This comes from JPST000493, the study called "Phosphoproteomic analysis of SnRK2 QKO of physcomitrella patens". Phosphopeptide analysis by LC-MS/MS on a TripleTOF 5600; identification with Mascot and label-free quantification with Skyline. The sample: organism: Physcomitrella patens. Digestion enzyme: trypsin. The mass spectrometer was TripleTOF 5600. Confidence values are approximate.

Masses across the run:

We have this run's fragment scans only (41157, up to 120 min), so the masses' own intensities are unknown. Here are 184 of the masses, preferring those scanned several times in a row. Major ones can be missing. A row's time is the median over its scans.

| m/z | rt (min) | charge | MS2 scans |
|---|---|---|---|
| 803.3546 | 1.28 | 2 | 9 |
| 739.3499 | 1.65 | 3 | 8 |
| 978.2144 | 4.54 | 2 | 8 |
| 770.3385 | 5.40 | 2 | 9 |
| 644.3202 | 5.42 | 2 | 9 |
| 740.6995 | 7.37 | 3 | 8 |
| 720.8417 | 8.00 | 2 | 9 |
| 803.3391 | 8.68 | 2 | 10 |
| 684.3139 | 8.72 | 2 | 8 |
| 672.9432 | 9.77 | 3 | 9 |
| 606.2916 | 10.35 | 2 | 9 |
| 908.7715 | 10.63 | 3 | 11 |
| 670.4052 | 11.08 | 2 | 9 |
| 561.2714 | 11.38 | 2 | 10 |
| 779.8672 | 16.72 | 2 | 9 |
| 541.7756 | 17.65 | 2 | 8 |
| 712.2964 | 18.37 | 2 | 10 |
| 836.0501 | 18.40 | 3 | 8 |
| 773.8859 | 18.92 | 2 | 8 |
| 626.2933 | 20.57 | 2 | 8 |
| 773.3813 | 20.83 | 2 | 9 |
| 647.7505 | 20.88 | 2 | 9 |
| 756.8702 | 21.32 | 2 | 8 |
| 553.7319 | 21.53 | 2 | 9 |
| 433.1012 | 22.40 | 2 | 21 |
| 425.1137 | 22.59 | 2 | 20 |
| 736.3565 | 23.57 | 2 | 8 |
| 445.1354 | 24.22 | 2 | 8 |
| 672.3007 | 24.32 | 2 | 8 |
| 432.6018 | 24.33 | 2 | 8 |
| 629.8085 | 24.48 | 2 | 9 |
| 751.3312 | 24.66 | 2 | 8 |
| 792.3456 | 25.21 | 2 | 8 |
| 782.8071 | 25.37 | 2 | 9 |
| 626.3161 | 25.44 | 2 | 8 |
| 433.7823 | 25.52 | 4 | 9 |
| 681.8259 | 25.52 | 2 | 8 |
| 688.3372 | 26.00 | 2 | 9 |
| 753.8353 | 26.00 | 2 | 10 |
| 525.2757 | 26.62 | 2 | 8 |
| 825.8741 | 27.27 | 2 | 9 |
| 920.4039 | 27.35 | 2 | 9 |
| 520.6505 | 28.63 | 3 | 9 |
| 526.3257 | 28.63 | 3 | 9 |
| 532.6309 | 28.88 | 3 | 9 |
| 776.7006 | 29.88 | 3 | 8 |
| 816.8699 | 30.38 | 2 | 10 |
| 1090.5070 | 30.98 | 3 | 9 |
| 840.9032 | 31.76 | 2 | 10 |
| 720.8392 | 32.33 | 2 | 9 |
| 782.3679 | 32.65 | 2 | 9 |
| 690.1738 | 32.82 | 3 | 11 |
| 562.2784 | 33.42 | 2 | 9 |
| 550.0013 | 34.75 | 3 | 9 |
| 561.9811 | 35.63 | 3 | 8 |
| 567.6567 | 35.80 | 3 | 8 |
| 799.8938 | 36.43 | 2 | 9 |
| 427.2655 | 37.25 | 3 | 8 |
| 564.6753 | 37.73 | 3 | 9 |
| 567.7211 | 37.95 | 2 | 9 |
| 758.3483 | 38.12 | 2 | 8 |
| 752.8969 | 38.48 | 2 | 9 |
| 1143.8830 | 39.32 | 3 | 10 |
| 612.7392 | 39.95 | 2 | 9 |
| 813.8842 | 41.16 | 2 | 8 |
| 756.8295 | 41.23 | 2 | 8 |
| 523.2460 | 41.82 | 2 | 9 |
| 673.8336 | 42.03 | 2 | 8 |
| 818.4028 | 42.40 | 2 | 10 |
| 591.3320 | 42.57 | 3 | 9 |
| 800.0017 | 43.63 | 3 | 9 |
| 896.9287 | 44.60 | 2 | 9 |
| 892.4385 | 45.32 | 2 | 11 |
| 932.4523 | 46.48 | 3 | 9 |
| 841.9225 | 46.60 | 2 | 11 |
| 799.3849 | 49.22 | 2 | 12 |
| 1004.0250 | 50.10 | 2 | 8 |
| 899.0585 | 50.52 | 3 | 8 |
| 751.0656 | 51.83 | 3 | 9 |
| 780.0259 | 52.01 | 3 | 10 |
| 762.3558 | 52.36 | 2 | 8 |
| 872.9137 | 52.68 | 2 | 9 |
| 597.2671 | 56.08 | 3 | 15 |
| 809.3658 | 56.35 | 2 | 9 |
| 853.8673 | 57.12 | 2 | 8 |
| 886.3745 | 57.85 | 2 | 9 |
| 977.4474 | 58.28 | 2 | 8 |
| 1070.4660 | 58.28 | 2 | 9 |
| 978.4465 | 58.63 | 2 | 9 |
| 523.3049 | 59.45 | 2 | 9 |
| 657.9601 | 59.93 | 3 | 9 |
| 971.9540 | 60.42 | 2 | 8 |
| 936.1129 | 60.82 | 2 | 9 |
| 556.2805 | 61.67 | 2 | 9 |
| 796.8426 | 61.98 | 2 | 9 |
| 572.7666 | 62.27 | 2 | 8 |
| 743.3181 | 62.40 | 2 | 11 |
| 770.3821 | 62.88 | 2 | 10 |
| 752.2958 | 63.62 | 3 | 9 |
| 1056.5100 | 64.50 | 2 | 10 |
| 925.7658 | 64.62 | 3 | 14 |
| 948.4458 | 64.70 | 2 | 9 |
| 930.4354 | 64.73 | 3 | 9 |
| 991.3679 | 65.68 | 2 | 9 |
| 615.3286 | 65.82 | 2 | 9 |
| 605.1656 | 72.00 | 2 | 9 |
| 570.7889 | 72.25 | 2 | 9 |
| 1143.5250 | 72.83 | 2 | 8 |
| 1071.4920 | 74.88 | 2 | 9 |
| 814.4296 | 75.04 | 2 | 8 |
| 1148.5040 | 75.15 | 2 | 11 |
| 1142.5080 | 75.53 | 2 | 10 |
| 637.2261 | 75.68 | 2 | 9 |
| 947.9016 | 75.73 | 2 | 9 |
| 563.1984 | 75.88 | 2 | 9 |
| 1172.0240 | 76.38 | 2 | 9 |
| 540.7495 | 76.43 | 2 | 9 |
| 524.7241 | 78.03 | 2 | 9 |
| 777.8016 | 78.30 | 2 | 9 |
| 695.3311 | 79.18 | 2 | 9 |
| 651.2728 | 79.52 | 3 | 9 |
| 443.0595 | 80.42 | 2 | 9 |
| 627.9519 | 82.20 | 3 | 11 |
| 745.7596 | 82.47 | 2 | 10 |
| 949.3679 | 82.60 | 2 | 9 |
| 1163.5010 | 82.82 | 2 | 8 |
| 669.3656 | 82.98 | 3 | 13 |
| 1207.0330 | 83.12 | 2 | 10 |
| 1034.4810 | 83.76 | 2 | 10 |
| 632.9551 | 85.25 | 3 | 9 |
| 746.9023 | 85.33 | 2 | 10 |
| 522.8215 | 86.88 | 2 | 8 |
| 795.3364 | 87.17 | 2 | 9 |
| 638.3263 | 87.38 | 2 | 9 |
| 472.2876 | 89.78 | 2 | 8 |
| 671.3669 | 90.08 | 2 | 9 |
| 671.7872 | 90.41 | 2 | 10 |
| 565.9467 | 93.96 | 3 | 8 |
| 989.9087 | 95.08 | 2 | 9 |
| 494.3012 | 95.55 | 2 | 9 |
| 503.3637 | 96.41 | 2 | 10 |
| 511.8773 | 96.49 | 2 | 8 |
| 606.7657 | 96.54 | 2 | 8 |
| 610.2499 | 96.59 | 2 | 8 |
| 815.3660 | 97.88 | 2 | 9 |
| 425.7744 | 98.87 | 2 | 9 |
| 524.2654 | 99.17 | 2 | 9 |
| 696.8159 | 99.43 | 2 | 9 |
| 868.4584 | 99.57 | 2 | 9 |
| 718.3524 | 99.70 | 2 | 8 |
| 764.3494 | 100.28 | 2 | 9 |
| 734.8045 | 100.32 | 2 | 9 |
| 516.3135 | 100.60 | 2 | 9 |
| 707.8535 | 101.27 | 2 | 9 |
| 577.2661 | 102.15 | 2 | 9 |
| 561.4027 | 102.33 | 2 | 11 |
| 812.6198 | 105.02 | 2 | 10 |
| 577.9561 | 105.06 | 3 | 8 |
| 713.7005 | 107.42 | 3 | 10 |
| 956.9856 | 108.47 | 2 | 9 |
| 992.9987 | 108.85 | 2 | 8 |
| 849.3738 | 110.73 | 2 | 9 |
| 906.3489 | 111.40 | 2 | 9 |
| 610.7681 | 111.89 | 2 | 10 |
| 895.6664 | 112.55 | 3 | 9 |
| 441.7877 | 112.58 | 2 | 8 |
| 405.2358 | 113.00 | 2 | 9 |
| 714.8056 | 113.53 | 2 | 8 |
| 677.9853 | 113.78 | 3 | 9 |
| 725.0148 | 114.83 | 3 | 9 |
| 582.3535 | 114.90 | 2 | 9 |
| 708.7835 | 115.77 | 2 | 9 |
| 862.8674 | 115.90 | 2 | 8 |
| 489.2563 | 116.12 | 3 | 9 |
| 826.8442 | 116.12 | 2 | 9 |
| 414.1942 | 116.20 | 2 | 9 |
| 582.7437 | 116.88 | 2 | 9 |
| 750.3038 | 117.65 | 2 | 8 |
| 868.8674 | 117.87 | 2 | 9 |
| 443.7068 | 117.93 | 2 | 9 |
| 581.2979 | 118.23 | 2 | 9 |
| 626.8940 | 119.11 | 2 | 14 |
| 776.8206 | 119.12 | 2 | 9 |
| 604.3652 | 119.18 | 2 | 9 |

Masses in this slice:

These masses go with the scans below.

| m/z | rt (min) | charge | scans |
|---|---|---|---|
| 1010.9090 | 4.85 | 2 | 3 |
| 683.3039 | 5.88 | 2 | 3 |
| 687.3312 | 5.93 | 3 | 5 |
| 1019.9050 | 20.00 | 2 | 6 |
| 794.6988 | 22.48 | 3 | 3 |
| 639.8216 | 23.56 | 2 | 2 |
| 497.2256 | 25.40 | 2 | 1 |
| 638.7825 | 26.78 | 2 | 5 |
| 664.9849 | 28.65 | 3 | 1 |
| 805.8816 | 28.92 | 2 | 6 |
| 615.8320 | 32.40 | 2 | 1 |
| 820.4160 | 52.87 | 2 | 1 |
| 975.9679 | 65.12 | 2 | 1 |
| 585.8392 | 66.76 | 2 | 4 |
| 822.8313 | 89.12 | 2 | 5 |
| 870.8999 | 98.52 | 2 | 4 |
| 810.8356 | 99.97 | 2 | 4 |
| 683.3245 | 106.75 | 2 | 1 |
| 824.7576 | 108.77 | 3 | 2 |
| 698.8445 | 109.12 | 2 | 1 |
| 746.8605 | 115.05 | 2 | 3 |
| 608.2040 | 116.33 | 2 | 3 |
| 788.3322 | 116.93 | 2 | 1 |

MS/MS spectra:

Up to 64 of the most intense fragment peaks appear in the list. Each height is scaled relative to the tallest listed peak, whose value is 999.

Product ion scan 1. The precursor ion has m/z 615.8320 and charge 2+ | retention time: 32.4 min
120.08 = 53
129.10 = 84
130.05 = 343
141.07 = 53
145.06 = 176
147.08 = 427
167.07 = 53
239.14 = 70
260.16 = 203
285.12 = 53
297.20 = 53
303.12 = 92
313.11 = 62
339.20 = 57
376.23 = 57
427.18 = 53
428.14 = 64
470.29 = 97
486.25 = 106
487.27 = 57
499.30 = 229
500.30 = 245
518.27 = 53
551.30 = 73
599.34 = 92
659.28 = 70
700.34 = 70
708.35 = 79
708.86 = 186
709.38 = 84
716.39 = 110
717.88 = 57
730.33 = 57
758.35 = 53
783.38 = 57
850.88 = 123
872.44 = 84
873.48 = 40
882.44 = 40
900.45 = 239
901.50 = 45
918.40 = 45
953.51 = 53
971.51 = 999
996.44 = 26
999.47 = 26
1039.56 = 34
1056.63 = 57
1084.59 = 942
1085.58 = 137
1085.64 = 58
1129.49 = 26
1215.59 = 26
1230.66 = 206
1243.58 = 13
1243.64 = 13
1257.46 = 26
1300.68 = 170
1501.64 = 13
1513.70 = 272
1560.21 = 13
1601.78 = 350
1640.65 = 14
Fragment ions: 971.51 -> b9 | 1084.59 -> b10 | 147.08 -> y1 | 130.05 -> y1-NH3 | 1230.66 -> parent | 260.16 -> y2 | 486.25 -> b9²⁺ | 470.29 -> b4 | 599.34 -> b5 | 339.20 -> b3-H2O | 783.38 -> b7-H2O | 953.51 -> b9-H2O | 882.44 -> b8-H2O
Proposed peptides:
#1 KIDLESDVALQ [60%]

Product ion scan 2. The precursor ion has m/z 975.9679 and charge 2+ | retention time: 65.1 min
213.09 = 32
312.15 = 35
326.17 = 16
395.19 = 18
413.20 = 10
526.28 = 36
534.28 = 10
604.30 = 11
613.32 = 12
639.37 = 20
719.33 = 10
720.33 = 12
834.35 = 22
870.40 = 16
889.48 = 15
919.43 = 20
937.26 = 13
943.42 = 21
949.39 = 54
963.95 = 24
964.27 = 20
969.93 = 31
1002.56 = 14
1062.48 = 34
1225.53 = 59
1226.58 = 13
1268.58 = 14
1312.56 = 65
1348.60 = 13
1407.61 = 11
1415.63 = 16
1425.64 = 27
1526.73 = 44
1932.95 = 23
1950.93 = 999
Fragment ions: 1950.93 -> parent | 1312.56 -> y11 | 1225.53 -> y10 | 949.39 -> y8 | 526.28 -> b5 | 312.15 -> int. PDV | 1062.48 -> y9 | 1425.64 -> y12 | 834.35 -> y7 | 639.37 -> b6 | 919.43 -> y16²⁺ | 326.17 -> b3 | 889.48 -> b8 | 1002.56 -> b9 | 613.32 -> int. PDVTLS | 1407.61 -> y12-H2O | 604.30 -> y5 | 413.20 -> int. PDVT | 719.33 -> y6
Proposed peptides:
#1 IPDVTLSYLDDDNQSQK [99%]

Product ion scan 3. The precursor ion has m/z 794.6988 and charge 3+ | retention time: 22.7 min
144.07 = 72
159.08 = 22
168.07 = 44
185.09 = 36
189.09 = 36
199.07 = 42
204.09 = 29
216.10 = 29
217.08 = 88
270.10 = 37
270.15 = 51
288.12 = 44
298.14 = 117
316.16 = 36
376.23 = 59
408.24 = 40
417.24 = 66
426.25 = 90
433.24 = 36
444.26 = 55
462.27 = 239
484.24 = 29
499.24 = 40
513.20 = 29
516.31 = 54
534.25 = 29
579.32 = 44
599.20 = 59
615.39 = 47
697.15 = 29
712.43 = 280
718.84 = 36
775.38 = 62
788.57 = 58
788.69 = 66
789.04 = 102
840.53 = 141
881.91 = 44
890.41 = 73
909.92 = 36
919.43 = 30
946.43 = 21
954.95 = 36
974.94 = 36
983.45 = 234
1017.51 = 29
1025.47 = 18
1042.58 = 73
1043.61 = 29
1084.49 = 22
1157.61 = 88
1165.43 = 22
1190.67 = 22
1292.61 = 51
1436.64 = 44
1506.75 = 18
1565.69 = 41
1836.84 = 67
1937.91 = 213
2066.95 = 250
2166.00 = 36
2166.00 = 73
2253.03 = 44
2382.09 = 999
Fragment ions: 2382.09 -> parent | 712.43 -> y6 | 2066.95 -> y16 | 983.45 -> y15²⁺ | 840.53 -> y7 | 298.14 -> b3-H2O | 789.04 -> parent-NH3³⁺ | 1157.61 -> y10 | 217.08 -> b2 | 890.41 -> y13²⁺ | 2166.00 -> y17 | 1042.58 -> y9 | 417.24 -> y3 | 788.69 -> parent-H2O³⁺ | 516.31 -> y4 | 615.39 -> y5 | 579.32 -> y10²⁺ | 881.91 -> y13-NH3²⁺ | 199.07 -> b2-H2O | 1565.69 -> y11 | 189.09 -> a2 | 316.16 -> b3 | 954.95 -> y14²⁺ | 974.94 -> y15-NH3²⁺ | 946.43 -> y14-NH3²⁺ | 1025.47 -> y16-NH3²⁺
Proposed peptides:
#1 DTVTGETLC[Glutathione]DSDKPVVLER [90%]

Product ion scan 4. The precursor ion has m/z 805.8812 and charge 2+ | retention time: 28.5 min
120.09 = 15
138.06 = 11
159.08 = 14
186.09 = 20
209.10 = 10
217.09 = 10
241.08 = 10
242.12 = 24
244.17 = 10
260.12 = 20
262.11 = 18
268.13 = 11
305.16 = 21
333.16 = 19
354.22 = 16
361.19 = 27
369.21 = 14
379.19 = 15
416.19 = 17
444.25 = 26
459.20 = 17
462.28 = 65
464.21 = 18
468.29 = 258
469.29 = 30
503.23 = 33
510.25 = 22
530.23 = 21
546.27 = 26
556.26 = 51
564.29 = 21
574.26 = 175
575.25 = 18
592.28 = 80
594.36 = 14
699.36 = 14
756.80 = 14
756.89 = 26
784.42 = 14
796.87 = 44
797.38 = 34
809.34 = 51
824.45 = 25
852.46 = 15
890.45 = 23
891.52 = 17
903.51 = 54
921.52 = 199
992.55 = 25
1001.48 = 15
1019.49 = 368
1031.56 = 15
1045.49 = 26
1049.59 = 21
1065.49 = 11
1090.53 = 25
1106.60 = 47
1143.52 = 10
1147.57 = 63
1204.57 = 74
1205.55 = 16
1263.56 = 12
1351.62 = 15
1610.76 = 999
Fragment ions: 1610.76 -> parent | 1019.49 -> y9 | 468.29 -> y4 | 921.52 -> y9-H3PO4 | 574.26 -> b7-H2O | 592.28 -> b7 | 1204.57 -> y12 | 1147.57 -> y11 | 809.34 -> y7 | 1106.60 -> y12-H3PO4 | 796.87 -> parent-H2O²⁺ | 797.38 -> parent-NH3²⁺ | 503.23 -> b6-H2O | 756.89 -> parent-H3PO4²⁺ | 1045.49 -> b12-H3PO4 | 992.55 -> y10-H3PO4 | 824.45 -> y8-H3PO4 | 1090.53 -> y10 | 242.12 -> b3-H2O | 510.25 -> y9²⁺ | 1049.59 -> y11-H3PO4 | 186.09 -> int. GGA | 260.12 -> b3 | 464.21 -> b5 | 1001.48 -> y9-H2O | 1351.62 -> y13 | 159.08 -> b2 | 369.21 -> int. APLS
Proposed peptides:
#1 TGTFGGAPLSSS[Phospho]PPVR [70%]
#2 TGTFGGAPLS[Phospho]SSPPVR [15%]
#3 TGTFGGAPLSS[Phospho]SPPVR [10%]
The peaks do not settle the modification site.

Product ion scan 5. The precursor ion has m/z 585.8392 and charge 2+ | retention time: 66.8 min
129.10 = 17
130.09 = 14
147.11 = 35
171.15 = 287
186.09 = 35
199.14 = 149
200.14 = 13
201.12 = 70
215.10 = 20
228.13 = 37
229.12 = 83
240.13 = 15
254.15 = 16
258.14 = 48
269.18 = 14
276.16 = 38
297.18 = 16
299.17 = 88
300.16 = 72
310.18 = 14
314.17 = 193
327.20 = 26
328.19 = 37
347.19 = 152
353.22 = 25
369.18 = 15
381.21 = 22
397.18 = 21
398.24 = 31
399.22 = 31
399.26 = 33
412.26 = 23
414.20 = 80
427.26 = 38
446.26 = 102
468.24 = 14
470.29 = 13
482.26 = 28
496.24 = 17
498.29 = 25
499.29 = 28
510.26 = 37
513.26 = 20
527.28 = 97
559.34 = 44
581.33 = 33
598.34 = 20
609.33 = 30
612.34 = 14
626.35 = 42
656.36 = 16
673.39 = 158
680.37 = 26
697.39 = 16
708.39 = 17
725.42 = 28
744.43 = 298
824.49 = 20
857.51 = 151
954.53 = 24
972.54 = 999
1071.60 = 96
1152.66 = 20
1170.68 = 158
Fragment ions: 972.54 -> y9 | 744.43 -> y7 | 171.15 -> a2 | 314.17 -> b3 | 1170.68 -> parent | 673.39 -> y6 | 347.19 -> y3 | 857.51 -> y8 | 199.14 -> b2 | 446.26 -> y4 | 1071.60 -> y10 | 299.17 -> int. LAN | 229.12 -> int. DL | 414.20 -> int. DLAN | 300.16 -> int. DLA | 201.12 -> int. DL-CO | 258.14 -> y2-H2O | 559.34 -> y5 | 276.16 -> y2 | 427.26 -> b4 | 328.19 -> int. VDL | 228.13 -> int. NL | 147.11 -> y1 | 186.09 -> int. AN | 399.26 -> a4 | 399.22 -> int. VDLA | 398.24 -> int. ANLV | 725.42 -> b7 | 327.20 -> int. NLV | 498.29 -> b5 | 954.53 -> y9-H2O | 412.26 -> int. LANL | 215.10 -> int. VD | 824.49 -> b8 | 708.39 -> b7-NH3 | 129.10 -> y1-H2O | 656.36 -> y6-NH3 | 612.34 -> b6 | 130.09 -> y1-NH3
Proposed peptides:
#1 VVDLANLVAEK [99%]

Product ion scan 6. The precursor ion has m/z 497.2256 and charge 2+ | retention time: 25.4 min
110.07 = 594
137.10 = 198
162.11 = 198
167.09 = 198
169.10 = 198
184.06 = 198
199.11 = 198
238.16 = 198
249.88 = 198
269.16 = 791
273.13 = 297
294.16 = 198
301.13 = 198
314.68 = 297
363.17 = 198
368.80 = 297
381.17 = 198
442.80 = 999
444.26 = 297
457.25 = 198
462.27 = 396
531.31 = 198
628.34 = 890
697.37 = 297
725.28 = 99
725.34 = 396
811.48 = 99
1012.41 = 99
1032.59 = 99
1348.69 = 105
Fragment ions: 628.34 -> y5 | 269.16 -> y2 | 110.07 -> imm(H) | 697.37 -> y6-H3PO4 | 199.11 -> b2 | 725.28 -> b6
Proposed peptides:
#1 TPS[Phospho]PVYHL [40%]

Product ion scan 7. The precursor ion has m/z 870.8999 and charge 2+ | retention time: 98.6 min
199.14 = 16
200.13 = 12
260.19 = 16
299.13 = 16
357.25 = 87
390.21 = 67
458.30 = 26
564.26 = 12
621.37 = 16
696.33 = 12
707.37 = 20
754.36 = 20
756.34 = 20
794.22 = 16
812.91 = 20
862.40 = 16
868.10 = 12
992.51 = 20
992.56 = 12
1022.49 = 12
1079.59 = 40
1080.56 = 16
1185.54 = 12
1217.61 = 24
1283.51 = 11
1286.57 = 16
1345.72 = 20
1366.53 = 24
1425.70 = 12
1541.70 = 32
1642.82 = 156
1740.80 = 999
Fragment ions: 1740.80 -> parent | 357.25 -> y3 | 1079.59 -> y10 | 458.30 -> y4 | 1366.53 -> b13-H2O | 756.34 -> y14²⁺ | 862.40 -> parent-NH3²⁺ | 260.19 -> y2 | 1286.57 -> b13-H3PO4 | 299.13 -> b3-H3PO4 | 621.37 -> y5 | 1185.54 -> b12-H3PO4 | 564.26 -> b6-H3PO4 | 992.56 -> y9 | 1283.51 -> b12
Proposed peptides:
#1 TQS[Phospho]GAHSSNAVYTPLK [85%]
#2 T[Phospho]QSGAHSSNAVYTPLK [10%]
The peaks do not settle the modification site.

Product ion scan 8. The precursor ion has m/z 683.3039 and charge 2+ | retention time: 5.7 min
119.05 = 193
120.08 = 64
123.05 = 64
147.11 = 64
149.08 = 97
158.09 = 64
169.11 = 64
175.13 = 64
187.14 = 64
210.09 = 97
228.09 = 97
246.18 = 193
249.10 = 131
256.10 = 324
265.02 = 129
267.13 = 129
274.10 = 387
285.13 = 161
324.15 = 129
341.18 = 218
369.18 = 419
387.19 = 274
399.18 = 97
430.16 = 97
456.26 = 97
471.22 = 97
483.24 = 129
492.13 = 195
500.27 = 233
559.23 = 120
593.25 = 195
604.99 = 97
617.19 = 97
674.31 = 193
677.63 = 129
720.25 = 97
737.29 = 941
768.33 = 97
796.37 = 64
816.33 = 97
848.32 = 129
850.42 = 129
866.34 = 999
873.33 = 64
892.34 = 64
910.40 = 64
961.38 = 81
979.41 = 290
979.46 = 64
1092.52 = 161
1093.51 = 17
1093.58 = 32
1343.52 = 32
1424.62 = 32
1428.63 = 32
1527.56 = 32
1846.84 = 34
Fragment ions: 866.34 -> y5 | 369.18 -> b4-H2O | 274.10 -> b3 | 256.10 -> b3-H2O | 979.41 -> y6 | 387.19 -> b4 | 500.27 -> b5 | 246.18 -> y2 | 674.31 -> parent-H2O²⁺ | 1092.52 -> y7 | 848.32 -> y5-H2O
Proposed peptides:
#1 DGTLIPC[Glutathione]DVK [35%]

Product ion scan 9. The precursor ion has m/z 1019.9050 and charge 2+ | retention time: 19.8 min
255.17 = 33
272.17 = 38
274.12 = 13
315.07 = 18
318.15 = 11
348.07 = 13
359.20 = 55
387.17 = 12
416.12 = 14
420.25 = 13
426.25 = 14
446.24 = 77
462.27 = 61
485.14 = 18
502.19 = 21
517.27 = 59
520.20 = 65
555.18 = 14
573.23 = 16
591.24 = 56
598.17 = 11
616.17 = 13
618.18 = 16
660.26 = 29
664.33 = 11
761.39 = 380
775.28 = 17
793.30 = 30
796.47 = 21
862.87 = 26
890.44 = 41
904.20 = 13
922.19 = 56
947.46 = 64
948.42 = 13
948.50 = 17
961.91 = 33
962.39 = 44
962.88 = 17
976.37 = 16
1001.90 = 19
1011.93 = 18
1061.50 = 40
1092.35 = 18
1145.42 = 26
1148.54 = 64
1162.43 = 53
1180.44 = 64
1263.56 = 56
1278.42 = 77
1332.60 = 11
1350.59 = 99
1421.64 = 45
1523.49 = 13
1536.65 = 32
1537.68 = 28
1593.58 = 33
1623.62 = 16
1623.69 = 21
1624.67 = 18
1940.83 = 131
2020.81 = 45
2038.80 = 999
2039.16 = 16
Fragment ions: 2038.80 -> parent | 761.39 -> y7 | 1350.59 -> y13 | 1278.42 -> b12 | 446.24 -> y4 | 520.20 -> b5-H3PO4 | 947.46 -> y9 | 1148.54 -> y11 | 1180.44 -> b12-H3PO4 | 517.27 -> y5 | 1263.56 -> y12 | 591.24 -> b6-H3PO4 | 359.20 -> y3 | 1421.64 -> y14 | 890.44 -> y8 | 1061.50 -> y10 | 272.17 -> y2 | 1593.58 -> b15 | 1536.65 -> y15 | 793.30 -> b8-H3PO4 | 862.87 -> y17²⁺ | 1623.69 -> y16 | 315.07 -> b2 | 1092.35 -> b10 | 485.14 -> b4-H2O | 618.18 -> b5 | 416.12 -> b3 | 1332.60 -> y13-H2O | 664.33 -> y6
Proposed peptides:
#1 S[Phospho]FTSDASDSNGEPFASSPR [98%]

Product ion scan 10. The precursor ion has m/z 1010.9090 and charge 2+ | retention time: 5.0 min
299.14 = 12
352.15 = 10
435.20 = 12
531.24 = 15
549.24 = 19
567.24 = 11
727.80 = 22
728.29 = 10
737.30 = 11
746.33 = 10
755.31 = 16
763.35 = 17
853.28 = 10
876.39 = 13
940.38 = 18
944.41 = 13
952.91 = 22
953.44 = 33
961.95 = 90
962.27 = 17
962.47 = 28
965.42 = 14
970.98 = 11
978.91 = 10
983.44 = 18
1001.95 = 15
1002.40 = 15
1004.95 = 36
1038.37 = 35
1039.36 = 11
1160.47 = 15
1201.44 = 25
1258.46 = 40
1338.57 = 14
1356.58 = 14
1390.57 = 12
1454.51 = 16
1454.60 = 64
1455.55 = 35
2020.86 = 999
Fragment ions: 1454.60 -> y12 | 1258.46 -> y10 | 1038.37 -> y8 | 1201.44 -> y9 | 727.80 -> y12²⁺ | 549.24 -> b5-H2O | 940.38 -> y8-H3PO4 | 983.44 -> b9 | 763.35 -> b7 | 755.31 -> y6-H3PO4 | 1002.40 -> parent-NH3²⁺ | 1160.47 -> y10-H3PO4 | 965.42 -> b9-H2O | 1356.58 -> y12-H3PO4 | 435.20 -> y3-NH3 | 1390.57 -> y12-CH4SO | 567.24 -> b5 | 352.15 -> b3 | 746.33 -> b7-NH3 | 853.28 -> y6 | 978.91 -> parent-CH4SO²⁺
Proposed peptides:
#1 SYTTNPVGYGQS[Phospho]SM[Oxidation]NYR [50%]
#2 SYTTNPVGYGQSS[Phospho]M[Oxidation]NYR [35%]
The peaks do not settle the modification site.

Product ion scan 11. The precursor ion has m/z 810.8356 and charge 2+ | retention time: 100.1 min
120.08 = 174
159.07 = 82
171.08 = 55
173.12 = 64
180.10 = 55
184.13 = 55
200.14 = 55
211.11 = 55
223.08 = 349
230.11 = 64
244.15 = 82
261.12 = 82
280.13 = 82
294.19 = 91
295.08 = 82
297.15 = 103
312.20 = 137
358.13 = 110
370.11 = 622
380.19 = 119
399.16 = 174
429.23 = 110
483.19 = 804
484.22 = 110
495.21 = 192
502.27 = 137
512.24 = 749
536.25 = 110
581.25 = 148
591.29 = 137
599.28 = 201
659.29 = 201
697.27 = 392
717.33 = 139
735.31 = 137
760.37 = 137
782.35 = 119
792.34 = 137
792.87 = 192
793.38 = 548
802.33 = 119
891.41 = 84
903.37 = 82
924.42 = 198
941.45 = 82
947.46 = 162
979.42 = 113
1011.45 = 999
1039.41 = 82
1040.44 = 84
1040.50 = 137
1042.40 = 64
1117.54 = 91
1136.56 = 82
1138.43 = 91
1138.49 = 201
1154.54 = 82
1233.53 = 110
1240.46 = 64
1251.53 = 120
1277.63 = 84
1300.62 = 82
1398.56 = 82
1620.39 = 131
Fragment ions: 1011.45 -> y9 | 483.19 -> y4 | 512.24 -> b5-H3PO4 | 370.11 -> y3 | 697.27 -> b6 | 223.08 -> y2 | 1138.49 -> b10 | 599.28 -> b6-H3PO4 | 924.42 -> y8 | 399.16 -> b4-H3PO4 | 947.46 -> y9-CH4SO | 792.34 -> b7-H2O | 1040.50 -> b10-H3PO4 | 802.33 -> parent-NH3²⁺ | 1233.53 -> b11-H2O | 261.12 -> int. LM[Oxidation] | 941.45 -> b9-H3PO4 | 1039.41 -> b9 | 1300.62 -> b12-H3PO4
Proposed peptides:
#1 NS[Phospho]QSLSLNDVLM[Oxidation]M[Oxidation]G [55%]
#2 NSQS[Phospho]LSLNDVLM[Oxidation]M[Oxidation]G [45%]
The peaks do not settle the modification site.

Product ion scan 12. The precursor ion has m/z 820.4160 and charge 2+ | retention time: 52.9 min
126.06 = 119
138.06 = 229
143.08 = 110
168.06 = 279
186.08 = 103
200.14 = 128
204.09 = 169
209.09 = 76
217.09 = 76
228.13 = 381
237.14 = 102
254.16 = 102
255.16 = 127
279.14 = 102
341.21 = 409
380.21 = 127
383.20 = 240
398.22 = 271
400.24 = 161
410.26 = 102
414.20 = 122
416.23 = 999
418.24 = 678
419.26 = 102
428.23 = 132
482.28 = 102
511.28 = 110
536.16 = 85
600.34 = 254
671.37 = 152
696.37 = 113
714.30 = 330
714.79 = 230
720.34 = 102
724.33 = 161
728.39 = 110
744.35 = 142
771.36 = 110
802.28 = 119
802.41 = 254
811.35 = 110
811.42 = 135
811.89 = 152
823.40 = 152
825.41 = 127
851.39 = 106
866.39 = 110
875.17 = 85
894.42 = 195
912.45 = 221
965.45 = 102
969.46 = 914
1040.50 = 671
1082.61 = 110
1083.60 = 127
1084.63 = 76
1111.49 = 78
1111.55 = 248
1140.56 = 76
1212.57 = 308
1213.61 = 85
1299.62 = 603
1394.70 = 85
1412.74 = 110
Fragment ions: 969.46 -> y9 | 1040.50 -> y10 | 1299.62 -> y13 | 341.21 -> b3 | 228.13 -> b2 | 1212.57 -> y12 | 600.34 -> b6 | 1111.55 -> y11 | 383.20 -> y3 | 912.45 -> y8 | 894.42 -> y8-H2O | 671.37 -> b7 | 811.89 -> parent-NH3²⁺ | 811.42 -> parent-H2O²⁺ | 825.41 -> y7 | 696.37 -> y6 | 511.28 -> b5-H2O | 728.39 -> b8 | 482.28 -> y4 | 1394.70 -> b14 | 1140.56 -> b12-H2O
Proposed peptides:
#1 NLLSTAAGSEDVVHVQ [99%]

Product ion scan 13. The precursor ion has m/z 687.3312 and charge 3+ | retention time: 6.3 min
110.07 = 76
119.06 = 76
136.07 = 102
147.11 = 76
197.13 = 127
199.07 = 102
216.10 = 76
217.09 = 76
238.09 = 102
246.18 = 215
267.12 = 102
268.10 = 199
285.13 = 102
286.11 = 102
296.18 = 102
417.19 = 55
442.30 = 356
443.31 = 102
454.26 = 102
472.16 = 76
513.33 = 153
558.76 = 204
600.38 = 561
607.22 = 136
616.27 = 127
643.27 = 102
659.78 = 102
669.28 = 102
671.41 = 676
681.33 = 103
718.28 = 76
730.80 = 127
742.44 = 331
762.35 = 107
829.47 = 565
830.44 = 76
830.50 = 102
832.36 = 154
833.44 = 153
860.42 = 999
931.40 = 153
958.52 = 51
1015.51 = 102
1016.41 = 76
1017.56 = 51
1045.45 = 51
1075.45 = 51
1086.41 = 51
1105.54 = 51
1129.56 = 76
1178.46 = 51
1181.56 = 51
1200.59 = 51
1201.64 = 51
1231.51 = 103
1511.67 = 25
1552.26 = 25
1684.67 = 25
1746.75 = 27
Fragment ions: 671.41 -> y7 | 829.47 -> y9 | 600.38 -> y6 | 442.30 -> y4 | 742.44 -> y8 | 246.18 -> y2 | 513.33 -> y5 | 833.44 -> b8-H3PO4 | 931.40 -> b8 | 730.80 -> b14²⁺ | 681.33 -> parent-H2O³⁺ | 1231.51 -> b11 | 199.07 -> b2-NH3 | 659.78 -> b12²⁺ | 110.07 -> imm(H) | 147.11 -> y1 | 216.10 -> b2 | 830.44 -> y17-H2O²⁺ | 958.52 -> y10 | 1045.45 -> b9
Proposed peptides:
#1 SQS[Phospho]LNHLANGESAASAPVVK [90%]
#2 S[Phospho]QSLNHLANGESAASAPVVK [10%]
The peaks do not settle the modification site.

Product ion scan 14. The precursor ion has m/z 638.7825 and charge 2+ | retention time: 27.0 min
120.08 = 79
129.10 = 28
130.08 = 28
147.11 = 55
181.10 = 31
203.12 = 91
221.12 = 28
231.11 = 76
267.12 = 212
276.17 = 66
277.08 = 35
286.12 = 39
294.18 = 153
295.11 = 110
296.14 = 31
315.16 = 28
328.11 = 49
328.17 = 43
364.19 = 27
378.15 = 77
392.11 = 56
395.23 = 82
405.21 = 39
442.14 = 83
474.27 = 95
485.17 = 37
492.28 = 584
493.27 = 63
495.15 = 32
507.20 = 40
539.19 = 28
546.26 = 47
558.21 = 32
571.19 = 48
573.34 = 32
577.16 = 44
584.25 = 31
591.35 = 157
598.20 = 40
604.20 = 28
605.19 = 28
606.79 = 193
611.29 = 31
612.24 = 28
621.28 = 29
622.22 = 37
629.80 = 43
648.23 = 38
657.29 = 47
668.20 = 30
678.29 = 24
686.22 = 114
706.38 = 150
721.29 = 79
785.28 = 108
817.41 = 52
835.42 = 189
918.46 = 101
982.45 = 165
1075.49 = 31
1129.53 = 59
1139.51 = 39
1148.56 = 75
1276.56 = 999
Fragment ions: 1276.56 -> parent | 492.28 -> y4 | 267.12 -> a2 | 835.42 -> y7 | 982.45 -> y8 | 591.35 -> y5 | 294.18 -> y2 | 706.38 -> y6 | 686.22 -> b5 | 295.11 -> b2 | 785.28 -> b6 | 918.46 -> y8-CH4SO | 474.27 -> y4-H2O | 442.14 -> b3 | 395.23 -> y3 | 120.08 -> imm(F) | 721.29 -> b6-CH4SO | 378.15 -> b3-CH4SO | 1129.53 -> y9 | 392.11 -> int. M[Oxidation]ED | 147.11 -> y1 | 817.41 -> y7-H2O | 571.19 -> b4 | 622.22 -> b5-CH4SO | 573.34 -> y5-H2O | 668.20 -> b5-H2O | 129.10 -> y1-H2O | 130.08 -> y1-NH3
Proposed peptides:
#1 M[Oxidation]FM[Oxidation]EDVPTFK [99%]

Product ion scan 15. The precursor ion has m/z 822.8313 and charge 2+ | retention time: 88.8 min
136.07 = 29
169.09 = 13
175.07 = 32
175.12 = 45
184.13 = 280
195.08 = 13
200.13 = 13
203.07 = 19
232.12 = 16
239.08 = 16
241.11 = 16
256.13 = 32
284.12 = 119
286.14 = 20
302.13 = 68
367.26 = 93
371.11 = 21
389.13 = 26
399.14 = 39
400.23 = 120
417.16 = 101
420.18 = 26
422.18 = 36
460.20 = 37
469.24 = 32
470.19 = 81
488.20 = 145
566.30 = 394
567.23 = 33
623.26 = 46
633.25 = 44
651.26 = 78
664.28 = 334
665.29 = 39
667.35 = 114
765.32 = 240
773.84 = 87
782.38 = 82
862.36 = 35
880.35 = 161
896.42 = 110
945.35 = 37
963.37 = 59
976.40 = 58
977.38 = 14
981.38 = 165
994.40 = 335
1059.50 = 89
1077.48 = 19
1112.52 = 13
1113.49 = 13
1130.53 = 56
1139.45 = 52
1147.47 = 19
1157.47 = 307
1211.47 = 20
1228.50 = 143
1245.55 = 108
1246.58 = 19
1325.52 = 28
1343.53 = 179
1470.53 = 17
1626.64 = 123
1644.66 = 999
Fragment ions: 1644.66 -> parent | 566.30 -> y5-H3PO4 | 994.40 -> y8 | 664.28 -> y5 | 1157.47 -> y9 | 765.32 -> y6 | 1343.53 -> y11 | 981.38 -> b9 | 880.35 -> y7 | 488.20 -> b5 | 1228.50 -> y10 | 400.23 -> y3 | 284.12 -> b3-H2O | 667.35 -> y6-H3PO4 | 896.42 -> y8-H3PO4 | 1245.55 -> y11-H3PO4 | 417.16 -> b4 | 1059.50 -> y9-H3PO4 | 773.84 -> parent-H3PO4²⁺ | 782.38 -> y7-H3PO4 | 470.19 -> b5-H2O | 651.26 -> b6 | 302.13 -> b3 | 963.37 -> b9-H2O | 976.40 -> y8-H2O | 1130.53 -> y10-H3PO4 | 1139.45 -> y9-H2O | 623.26 -> a6 | 175.12 -> y1 | 633.25 -> b6-H2O | 399.14 -> b4-H2O | 567.23 -> y4 | 175.07 -> a2 | 136.07 -> imm(Y) | 1325.52 -> y11-H2O | 1211.47 -> y10-NH3 | 203.07 -> b2 | 1147.47 -> b11-H3PO4 | 1470.53 -> b13 | 977.38 -> y8-NH3
Proposed peptides:
#1 DSVDAYNDTPS[Phospho]PQR [99%]

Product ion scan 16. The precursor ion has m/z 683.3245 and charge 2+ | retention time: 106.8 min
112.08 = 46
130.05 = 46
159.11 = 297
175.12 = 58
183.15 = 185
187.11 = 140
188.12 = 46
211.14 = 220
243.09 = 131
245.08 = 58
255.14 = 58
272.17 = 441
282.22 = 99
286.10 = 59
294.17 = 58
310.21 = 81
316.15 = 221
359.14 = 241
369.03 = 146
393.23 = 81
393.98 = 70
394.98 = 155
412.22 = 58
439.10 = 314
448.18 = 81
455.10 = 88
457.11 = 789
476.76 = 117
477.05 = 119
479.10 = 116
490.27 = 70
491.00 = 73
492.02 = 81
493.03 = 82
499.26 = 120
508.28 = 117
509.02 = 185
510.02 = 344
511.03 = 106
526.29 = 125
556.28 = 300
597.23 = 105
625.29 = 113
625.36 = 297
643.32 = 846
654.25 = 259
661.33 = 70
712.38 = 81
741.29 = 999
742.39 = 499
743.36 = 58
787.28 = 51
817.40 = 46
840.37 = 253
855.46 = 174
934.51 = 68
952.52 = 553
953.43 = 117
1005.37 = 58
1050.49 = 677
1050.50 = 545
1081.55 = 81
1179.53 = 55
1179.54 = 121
Fragment ions: 741.29 -> y7 | 643.32 -> y7-H3PO4 | 952.52 -> y10-H3PO4 | 1050.50 -> y10 | 742.39 -> y8-H3PO4 | 272.17 -> y2 | 556.28 -> y6-H3PO4 | 159.11 -> a2 | 625.36 -> b6 | 654.25 -> y6 | 840.37 -> y8 | 316.15 -> b3 | 211.14 -> int. PL | 183.15 -> int. PL-CO | 855.46 -> y9-H3PO4 | 187.11 -> b2 | 526.29 -> b5 | 1179.54 -> y11 | 499.26 -> y5-H3PO4 | 953.43 -> y9 | 476.76 -> y10-H3PO4²⁺ | 508.28 -> b5-H2O | 597.23 -> y5 | 712.38 -> b7 | 310.21 -> int. PLV | 1081.55 -> y11-H3PO4 | 255.14 -> y2-NH3
Proposed peptides:
#1 SVEPLVSGSAS[Phospho]PR [95%]

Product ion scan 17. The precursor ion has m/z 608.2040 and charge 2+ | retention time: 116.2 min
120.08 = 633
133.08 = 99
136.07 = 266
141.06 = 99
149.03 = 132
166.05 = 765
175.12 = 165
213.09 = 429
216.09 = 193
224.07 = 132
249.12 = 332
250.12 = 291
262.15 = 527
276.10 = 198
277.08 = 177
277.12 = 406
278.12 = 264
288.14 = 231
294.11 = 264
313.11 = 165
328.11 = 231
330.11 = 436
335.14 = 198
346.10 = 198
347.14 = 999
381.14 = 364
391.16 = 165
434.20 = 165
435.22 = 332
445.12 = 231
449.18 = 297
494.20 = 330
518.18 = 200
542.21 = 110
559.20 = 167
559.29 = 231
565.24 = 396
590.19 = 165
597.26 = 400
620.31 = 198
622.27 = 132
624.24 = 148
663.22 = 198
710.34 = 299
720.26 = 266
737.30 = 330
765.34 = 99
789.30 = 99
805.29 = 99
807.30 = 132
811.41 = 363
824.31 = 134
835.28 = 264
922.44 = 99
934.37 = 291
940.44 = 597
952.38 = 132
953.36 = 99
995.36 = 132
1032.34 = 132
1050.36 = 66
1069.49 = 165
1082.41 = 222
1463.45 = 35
Fragment ions: 347.14 -> b3-H3PO4 | 166.05 -> y1 | 120.08 -> imm(F) | 565.24 -> b5-H3PO4 | 381.14 -> y3 | 494.20 -> b4-H3PO4 | 737.30 -> b7-H3PO4 | 250.12 -> a2 | 136.07 -> imm(Y) | 835.28 -> b7 | 278.12 -> b2 | 294.11 -> y2 | 445.12 -> b3 | 663.22 -> b5 | 277.08 -> y2-NH3 | 624.24 -> y6 | 824.31 -> b8-H3PO4 | 1032.34 -> b9-H2O | 622.27 -> b6-H3PO4 | 952.38 -> b9-H3PO4 | 1050.36 -> b9
Proposed peptides:
#1 NYS[Phospho]FAGDSQM[Oxidation] [99%]

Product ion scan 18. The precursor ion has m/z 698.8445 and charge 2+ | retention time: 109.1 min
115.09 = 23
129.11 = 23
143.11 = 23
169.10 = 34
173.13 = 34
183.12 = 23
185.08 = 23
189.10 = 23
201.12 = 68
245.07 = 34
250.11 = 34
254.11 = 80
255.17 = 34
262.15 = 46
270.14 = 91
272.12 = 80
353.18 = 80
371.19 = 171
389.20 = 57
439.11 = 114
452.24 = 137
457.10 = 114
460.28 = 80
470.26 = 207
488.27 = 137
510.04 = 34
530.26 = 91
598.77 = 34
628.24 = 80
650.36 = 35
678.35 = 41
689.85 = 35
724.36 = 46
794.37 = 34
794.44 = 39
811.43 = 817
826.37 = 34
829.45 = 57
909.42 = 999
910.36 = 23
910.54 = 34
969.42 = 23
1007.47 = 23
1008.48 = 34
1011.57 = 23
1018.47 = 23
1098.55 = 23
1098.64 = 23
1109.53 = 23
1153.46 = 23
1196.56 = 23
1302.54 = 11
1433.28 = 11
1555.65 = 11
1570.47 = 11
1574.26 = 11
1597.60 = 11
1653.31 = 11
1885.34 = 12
Fragment ions: 909.42 -> y8 | 811.43 -> y8-H3PO4 | 470.26 -> b5-H2O | 371.19 -> b4-H2O | 488.27 -> b5 | 530.26 -> y5-H3PO4 | 270.14 -> b3-H2O | 628.24 -> y5 | 201.12 -> b2 | 389.20 -> b4 | 262.15 -> y2 | 689.85 -> parent-H2O²⁺ | 169.10 -> int. PA | 173.13 -> a2 | 794.37 -> y7-H2O | 1008.48 -> y9 | 1011.57 -> y10-H3PO4 | 1109.53 -> y10 | 1196.56 -> y11
Proposed peptides:
#1 VTSTVPALAQS[Phospho]SR [95%]
#2 VTSTVPALAQSS[Phospho]R [5%]
The peaks do not settle the modification site.

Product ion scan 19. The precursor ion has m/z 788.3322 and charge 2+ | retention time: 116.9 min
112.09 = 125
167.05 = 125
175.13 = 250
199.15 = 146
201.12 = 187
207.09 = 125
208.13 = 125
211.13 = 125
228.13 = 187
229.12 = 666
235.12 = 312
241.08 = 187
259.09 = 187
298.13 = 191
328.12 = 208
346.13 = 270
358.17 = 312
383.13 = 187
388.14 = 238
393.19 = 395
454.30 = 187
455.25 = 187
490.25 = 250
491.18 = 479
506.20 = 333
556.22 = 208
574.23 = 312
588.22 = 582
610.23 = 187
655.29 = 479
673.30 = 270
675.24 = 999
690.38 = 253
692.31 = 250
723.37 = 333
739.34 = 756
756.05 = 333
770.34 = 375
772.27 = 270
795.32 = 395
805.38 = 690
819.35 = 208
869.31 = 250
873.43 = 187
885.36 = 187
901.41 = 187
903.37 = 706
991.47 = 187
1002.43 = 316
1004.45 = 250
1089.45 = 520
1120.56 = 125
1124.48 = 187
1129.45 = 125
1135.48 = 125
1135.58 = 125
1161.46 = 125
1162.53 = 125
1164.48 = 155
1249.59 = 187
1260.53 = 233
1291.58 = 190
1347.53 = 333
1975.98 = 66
Fragment ions: 675.24 -> y6 | 739.34 -> parent-H3PO4²⁺ | 903.37 -> y8 | 805.38 -> y8-H3PO4 | 229.12 -> b2 | 588.22 -> y5 | 1089.45 -> y10 | 655.29 -> b6-H2O | 393.19 -> y4-H3PO4 | 1347.53 -> y12 | 1002.43 -> y9 | 235.12 -> int. PH | 358.17 -> b3 | 574.23 -> b5 | 673.30 -> b6 | 772.27 -> y7-H2O | 490.25 -> y5-H3PO4 | 692.31 -> y7-H3PO4 | 556.22 -> b5-H2O | 1291.58 -> b12-H3PO4 | 201.12 -> a2 | 885.36 -> y8-H2O | 901.41 -> b8 | 991.47 -> y10-H3PO4 | 1249.59 -> y12-H3PO4
Proposed peptides:
#1 VEEESVLDSPHS[Phospho]PA [98%]

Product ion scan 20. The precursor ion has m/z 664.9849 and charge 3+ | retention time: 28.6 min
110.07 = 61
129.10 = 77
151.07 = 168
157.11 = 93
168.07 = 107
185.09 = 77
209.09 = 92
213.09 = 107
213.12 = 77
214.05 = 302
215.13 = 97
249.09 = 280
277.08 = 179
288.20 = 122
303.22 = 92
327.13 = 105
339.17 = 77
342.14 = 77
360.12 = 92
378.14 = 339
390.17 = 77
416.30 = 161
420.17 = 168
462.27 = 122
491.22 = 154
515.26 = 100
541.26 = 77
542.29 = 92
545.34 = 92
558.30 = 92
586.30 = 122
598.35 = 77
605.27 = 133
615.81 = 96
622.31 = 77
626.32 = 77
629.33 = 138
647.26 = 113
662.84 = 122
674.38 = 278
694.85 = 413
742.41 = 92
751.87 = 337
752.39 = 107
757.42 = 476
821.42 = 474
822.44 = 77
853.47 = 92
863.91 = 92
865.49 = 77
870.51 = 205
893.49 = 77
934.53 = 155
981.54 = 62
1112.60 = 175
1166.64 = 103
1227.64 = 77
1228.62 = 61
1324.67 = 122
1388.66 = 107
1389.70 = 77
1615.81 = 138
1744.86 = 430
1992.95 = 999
Fragment ions: 757.42 -> y6-CH4SO | 821.42 -> y6 | 1744.86 -> y14 | 694.85 -> y11²⁺ | 378.14 -> b3 | 751.87 -> y12²⁺ | 249.09 -> b2 | 674.38 -> y5 | 870.51 -> y7-CH4SO | 1112.60 -> y9-CH4SO | 416.30 -> y3 | 491.22 -> b4 | 1615.81 -> y13 | 1388.66 -> y11 | 545.34 -> y4 | 303.22 -> y2 | 360.12 -> b3-H2O | 863.91 -> y14-H2O²⁺ | 390.17 -> int. M[Oxidation]EI | 541.26 -> b5-CH4SO
Proposed peptides:
#1 TM[Oxidation]EINPDNQIM[Oxidation]EELRK [99%]

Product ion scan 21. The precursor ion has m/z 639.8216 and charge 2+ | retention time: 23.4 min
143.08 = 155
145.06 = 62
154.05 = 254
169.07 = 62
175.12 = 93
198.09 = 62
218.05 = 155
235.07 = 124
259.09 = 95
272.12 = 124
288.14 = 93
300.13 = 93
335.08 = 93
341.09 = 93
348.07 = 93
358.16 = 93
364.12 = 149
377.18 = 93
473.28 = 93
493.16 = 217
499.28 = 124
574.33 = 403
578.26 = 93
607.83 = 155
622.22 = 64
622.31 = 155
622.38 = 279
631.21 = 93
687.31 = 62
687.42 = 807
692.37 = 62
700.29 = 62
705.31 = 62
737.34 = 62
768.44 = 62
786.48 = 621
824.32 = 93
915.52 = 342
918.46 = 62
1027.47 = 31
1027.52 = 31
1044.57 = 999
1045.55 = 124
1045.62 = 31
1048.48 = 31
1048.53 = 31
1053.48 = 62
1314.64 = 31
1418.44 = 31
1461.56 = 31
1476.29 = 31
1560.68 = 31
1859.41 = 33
Fragment ions: 1044.57 -> y9 | 687.42 -> y6 | 786.48 -> y7 | 574.33 -> y5 | 915.52 -> y8 | 493.16 -> b4 | 607.83 -> parent-CH4SO²⁺ | 364.12 -> b3 | 235.07 -> b2 | 175.12 -> y1 | 358.16 -> int. EEV | 473.28 -> y4 | 687.31 -> b6-H2O | 705.31 -> b6 | 1027.52 -> y9-NH3
Proposed peptides:
#1 SM[Oxidation]EEVLTNALR [99%]

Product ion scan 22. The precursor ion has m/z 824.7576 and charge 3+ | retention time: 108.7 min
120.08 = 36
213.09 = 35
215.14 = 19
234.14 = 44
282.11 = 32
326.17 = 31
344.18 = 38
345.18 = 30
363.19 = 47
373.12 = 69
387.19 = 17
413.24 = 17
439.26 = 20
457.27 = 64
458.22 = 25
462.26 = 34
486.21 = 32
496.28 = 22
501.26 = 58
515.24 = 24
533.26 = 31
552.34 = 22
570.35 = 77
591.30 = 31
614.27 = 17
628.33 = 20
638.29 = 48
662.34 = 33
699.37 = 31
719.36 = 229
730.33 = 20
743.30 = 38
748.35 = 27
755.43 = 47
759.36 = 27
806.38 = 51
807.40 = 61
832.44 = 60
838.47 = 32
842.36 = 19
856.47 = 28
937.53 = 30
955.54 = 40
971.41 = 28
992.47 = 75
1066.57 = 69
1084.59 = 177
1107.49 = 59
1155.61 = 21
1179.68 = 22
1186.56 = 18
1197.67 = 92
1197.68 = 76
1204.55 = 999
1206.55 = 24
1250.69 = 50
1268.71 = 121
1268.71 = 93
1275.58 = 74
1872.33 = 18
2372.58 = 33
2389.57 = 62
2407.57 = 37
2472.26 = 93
Fragment ions: 1204.55 -> y11 | 719.36 -> y7 | 1084.59 -> b10 | 1268.71 -> b12 | 2472.26 -> parent | 1197.67 -> b11 | 570.35 -> b5 | 992.47 -> y9 | 1275.58 -> y12 | 1066.57 -> b10-H2O | 373.12 -> int. PDC[Carbamidomethyl] | 457.27 -> b4 | 832.44 -> y8 | 1107.49 -> y10 | 1250.69 -> b12-H2O | 638.29 -> y12²⁺ | 755.43 -> b7 | 363.19 -> y3 | 234.14 -> y2 | 955.54 -> b9 | 344.18 -> b3 | 213.09 -> int. PD | 462.26 -> y4 | 662.34 -> y6 | 838.47 -> b8-H2O | 591.30 -> y5 | 326.17 -> b3-H2O | 345.18 -> y3-H2O | 937.53 -> b9-H2O | 856.47 -> b8 | 759.36 -> y14²⁺ | 552.34 -> b5-H2O | 1179.68 -> b11-H2O | 439.26 -> b4-H2O | 215.14 -> b2 | 1186.56 -> y11-H2O | 413.24 -> int. ELLG
Proposed peptides:
#1 LTELLGQTVELAPDC[Carbamidomethyl]IGAEVESK [99%]

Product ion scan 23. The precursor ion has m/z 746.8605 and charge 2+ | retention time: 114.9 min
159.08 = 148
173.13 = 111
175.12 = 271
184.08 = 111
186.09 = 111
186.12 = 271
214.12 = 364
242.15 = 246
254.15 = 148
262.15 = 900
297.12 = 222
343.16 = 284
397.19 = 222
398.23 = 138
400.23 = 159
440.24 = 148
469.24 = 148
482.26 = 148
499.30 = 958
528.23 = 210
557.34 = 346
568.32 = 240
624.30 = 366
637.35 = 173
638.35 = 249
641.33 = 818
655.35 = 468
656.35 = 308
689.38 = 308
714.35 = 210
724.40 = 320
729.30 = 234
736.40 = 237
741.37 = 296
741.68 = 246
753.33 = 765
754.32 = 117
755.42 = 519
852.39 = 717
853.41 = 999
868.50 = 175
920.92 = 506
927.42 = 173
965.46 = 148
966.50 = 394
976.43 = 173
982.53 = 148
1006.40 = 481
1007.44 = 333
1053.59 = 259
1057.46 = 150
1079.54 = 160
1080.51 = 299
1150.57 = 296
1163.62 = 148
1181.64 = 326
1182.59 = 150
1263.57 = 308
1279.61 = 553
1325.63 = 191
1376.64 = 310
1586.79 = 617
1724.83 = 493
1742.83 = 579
Fragment ions: 499.30 -> y4 | 641.33 -> b6 | 753.33 -> y6 | 852.39 -> y7 | 1279.61 -> y11 | 655.35 -> y6-H3PO4 | 624.30 -> b6-NH3 | 214.12 -> b2 | 1181.64 -> y11-H3PO4 | 1150.57 -> y10 | 343.16 -> b3 | 175.12 -> y1 | 186.12 -> a2 | 568.32 -> y5-H3PO4 | 528.23 -> b5 | 976.43 -> b9-H2O | 1079.54 -> y9
Proposed peptides:
#1 NVEANIVSS[Phospho]PVQR [95%]

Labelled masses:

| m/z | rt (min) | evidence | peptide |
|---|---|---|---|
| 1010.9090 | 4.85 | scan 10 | SYTTNPVGYGQS[Phospho]SM[Oxidation]NYR (site uncertain) |
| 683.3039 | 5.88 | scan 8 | DGTLIPC[Glutathione]DVK (only a guess) |
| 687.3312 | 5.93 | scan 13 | SQS[Phospho]LNHLANGESAASAPVVK (site uncertain) |
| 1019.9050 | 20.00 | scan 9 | S[Phospho]FTSDASDSNGEPFASSPR |
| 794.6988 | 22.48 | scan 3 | DTVTGETLC[Glutathione]DSDKPVVLER |
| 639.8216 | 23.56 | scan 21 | SM[Oxidation]EEVLTNALR |
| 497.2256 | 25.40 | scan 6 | TPS[Phospho]PVYHL (only a guess) |
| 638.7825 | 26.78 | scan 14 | M[Oxidation]FM[Oxidation]EDVPTFK |
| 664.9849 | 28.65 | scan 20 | TM[Oxidation]EINPDNQIM[Oxidation]EELRK |
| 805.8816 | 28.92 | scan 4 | TGTFGGAPLSSS[Phospho]PPVR (site uncertain) |
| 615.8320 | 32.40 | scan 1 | KIDLESDVALQ (uncertain) |
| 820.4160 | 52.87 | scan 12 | NLLSTAAGSEDVVHVQ |
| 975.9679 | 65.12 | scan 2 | IPDVTLSYLDDDNQSQK |
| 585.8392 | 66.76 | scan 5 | VVDLANLVAEK |
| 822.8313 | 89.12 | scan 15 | DSVDAYNDTPS[Phospho]PQR |
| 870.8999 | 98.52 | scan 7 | TQS[Phospho]GAHSSNAVYTPLK (site uncertain) |
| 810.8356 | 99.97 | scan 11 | NS[Phospho]QSLSLNDVLM[Oxidation]M[Oxidation]G (site uncertain) |
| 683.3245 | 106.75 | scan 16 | SVEPLVSGSAS[Phospho]PR |
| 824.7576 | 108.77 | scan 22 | LTELLGQTVELAPDC[Carbamidomethyl]IGAEVESK |
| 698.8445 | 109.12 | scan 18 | VTSTVPALAQS[Phospho]SR (site uncertain) |
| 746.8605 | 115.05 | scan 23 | NVEANIVSS[Phospho]PVQR |
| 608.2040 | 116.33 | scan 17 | NYS[Phospho]FAGDSQM[Oxidation] |
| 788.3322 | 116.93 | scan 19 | VEEESVLDSPHS[Phospho]PA |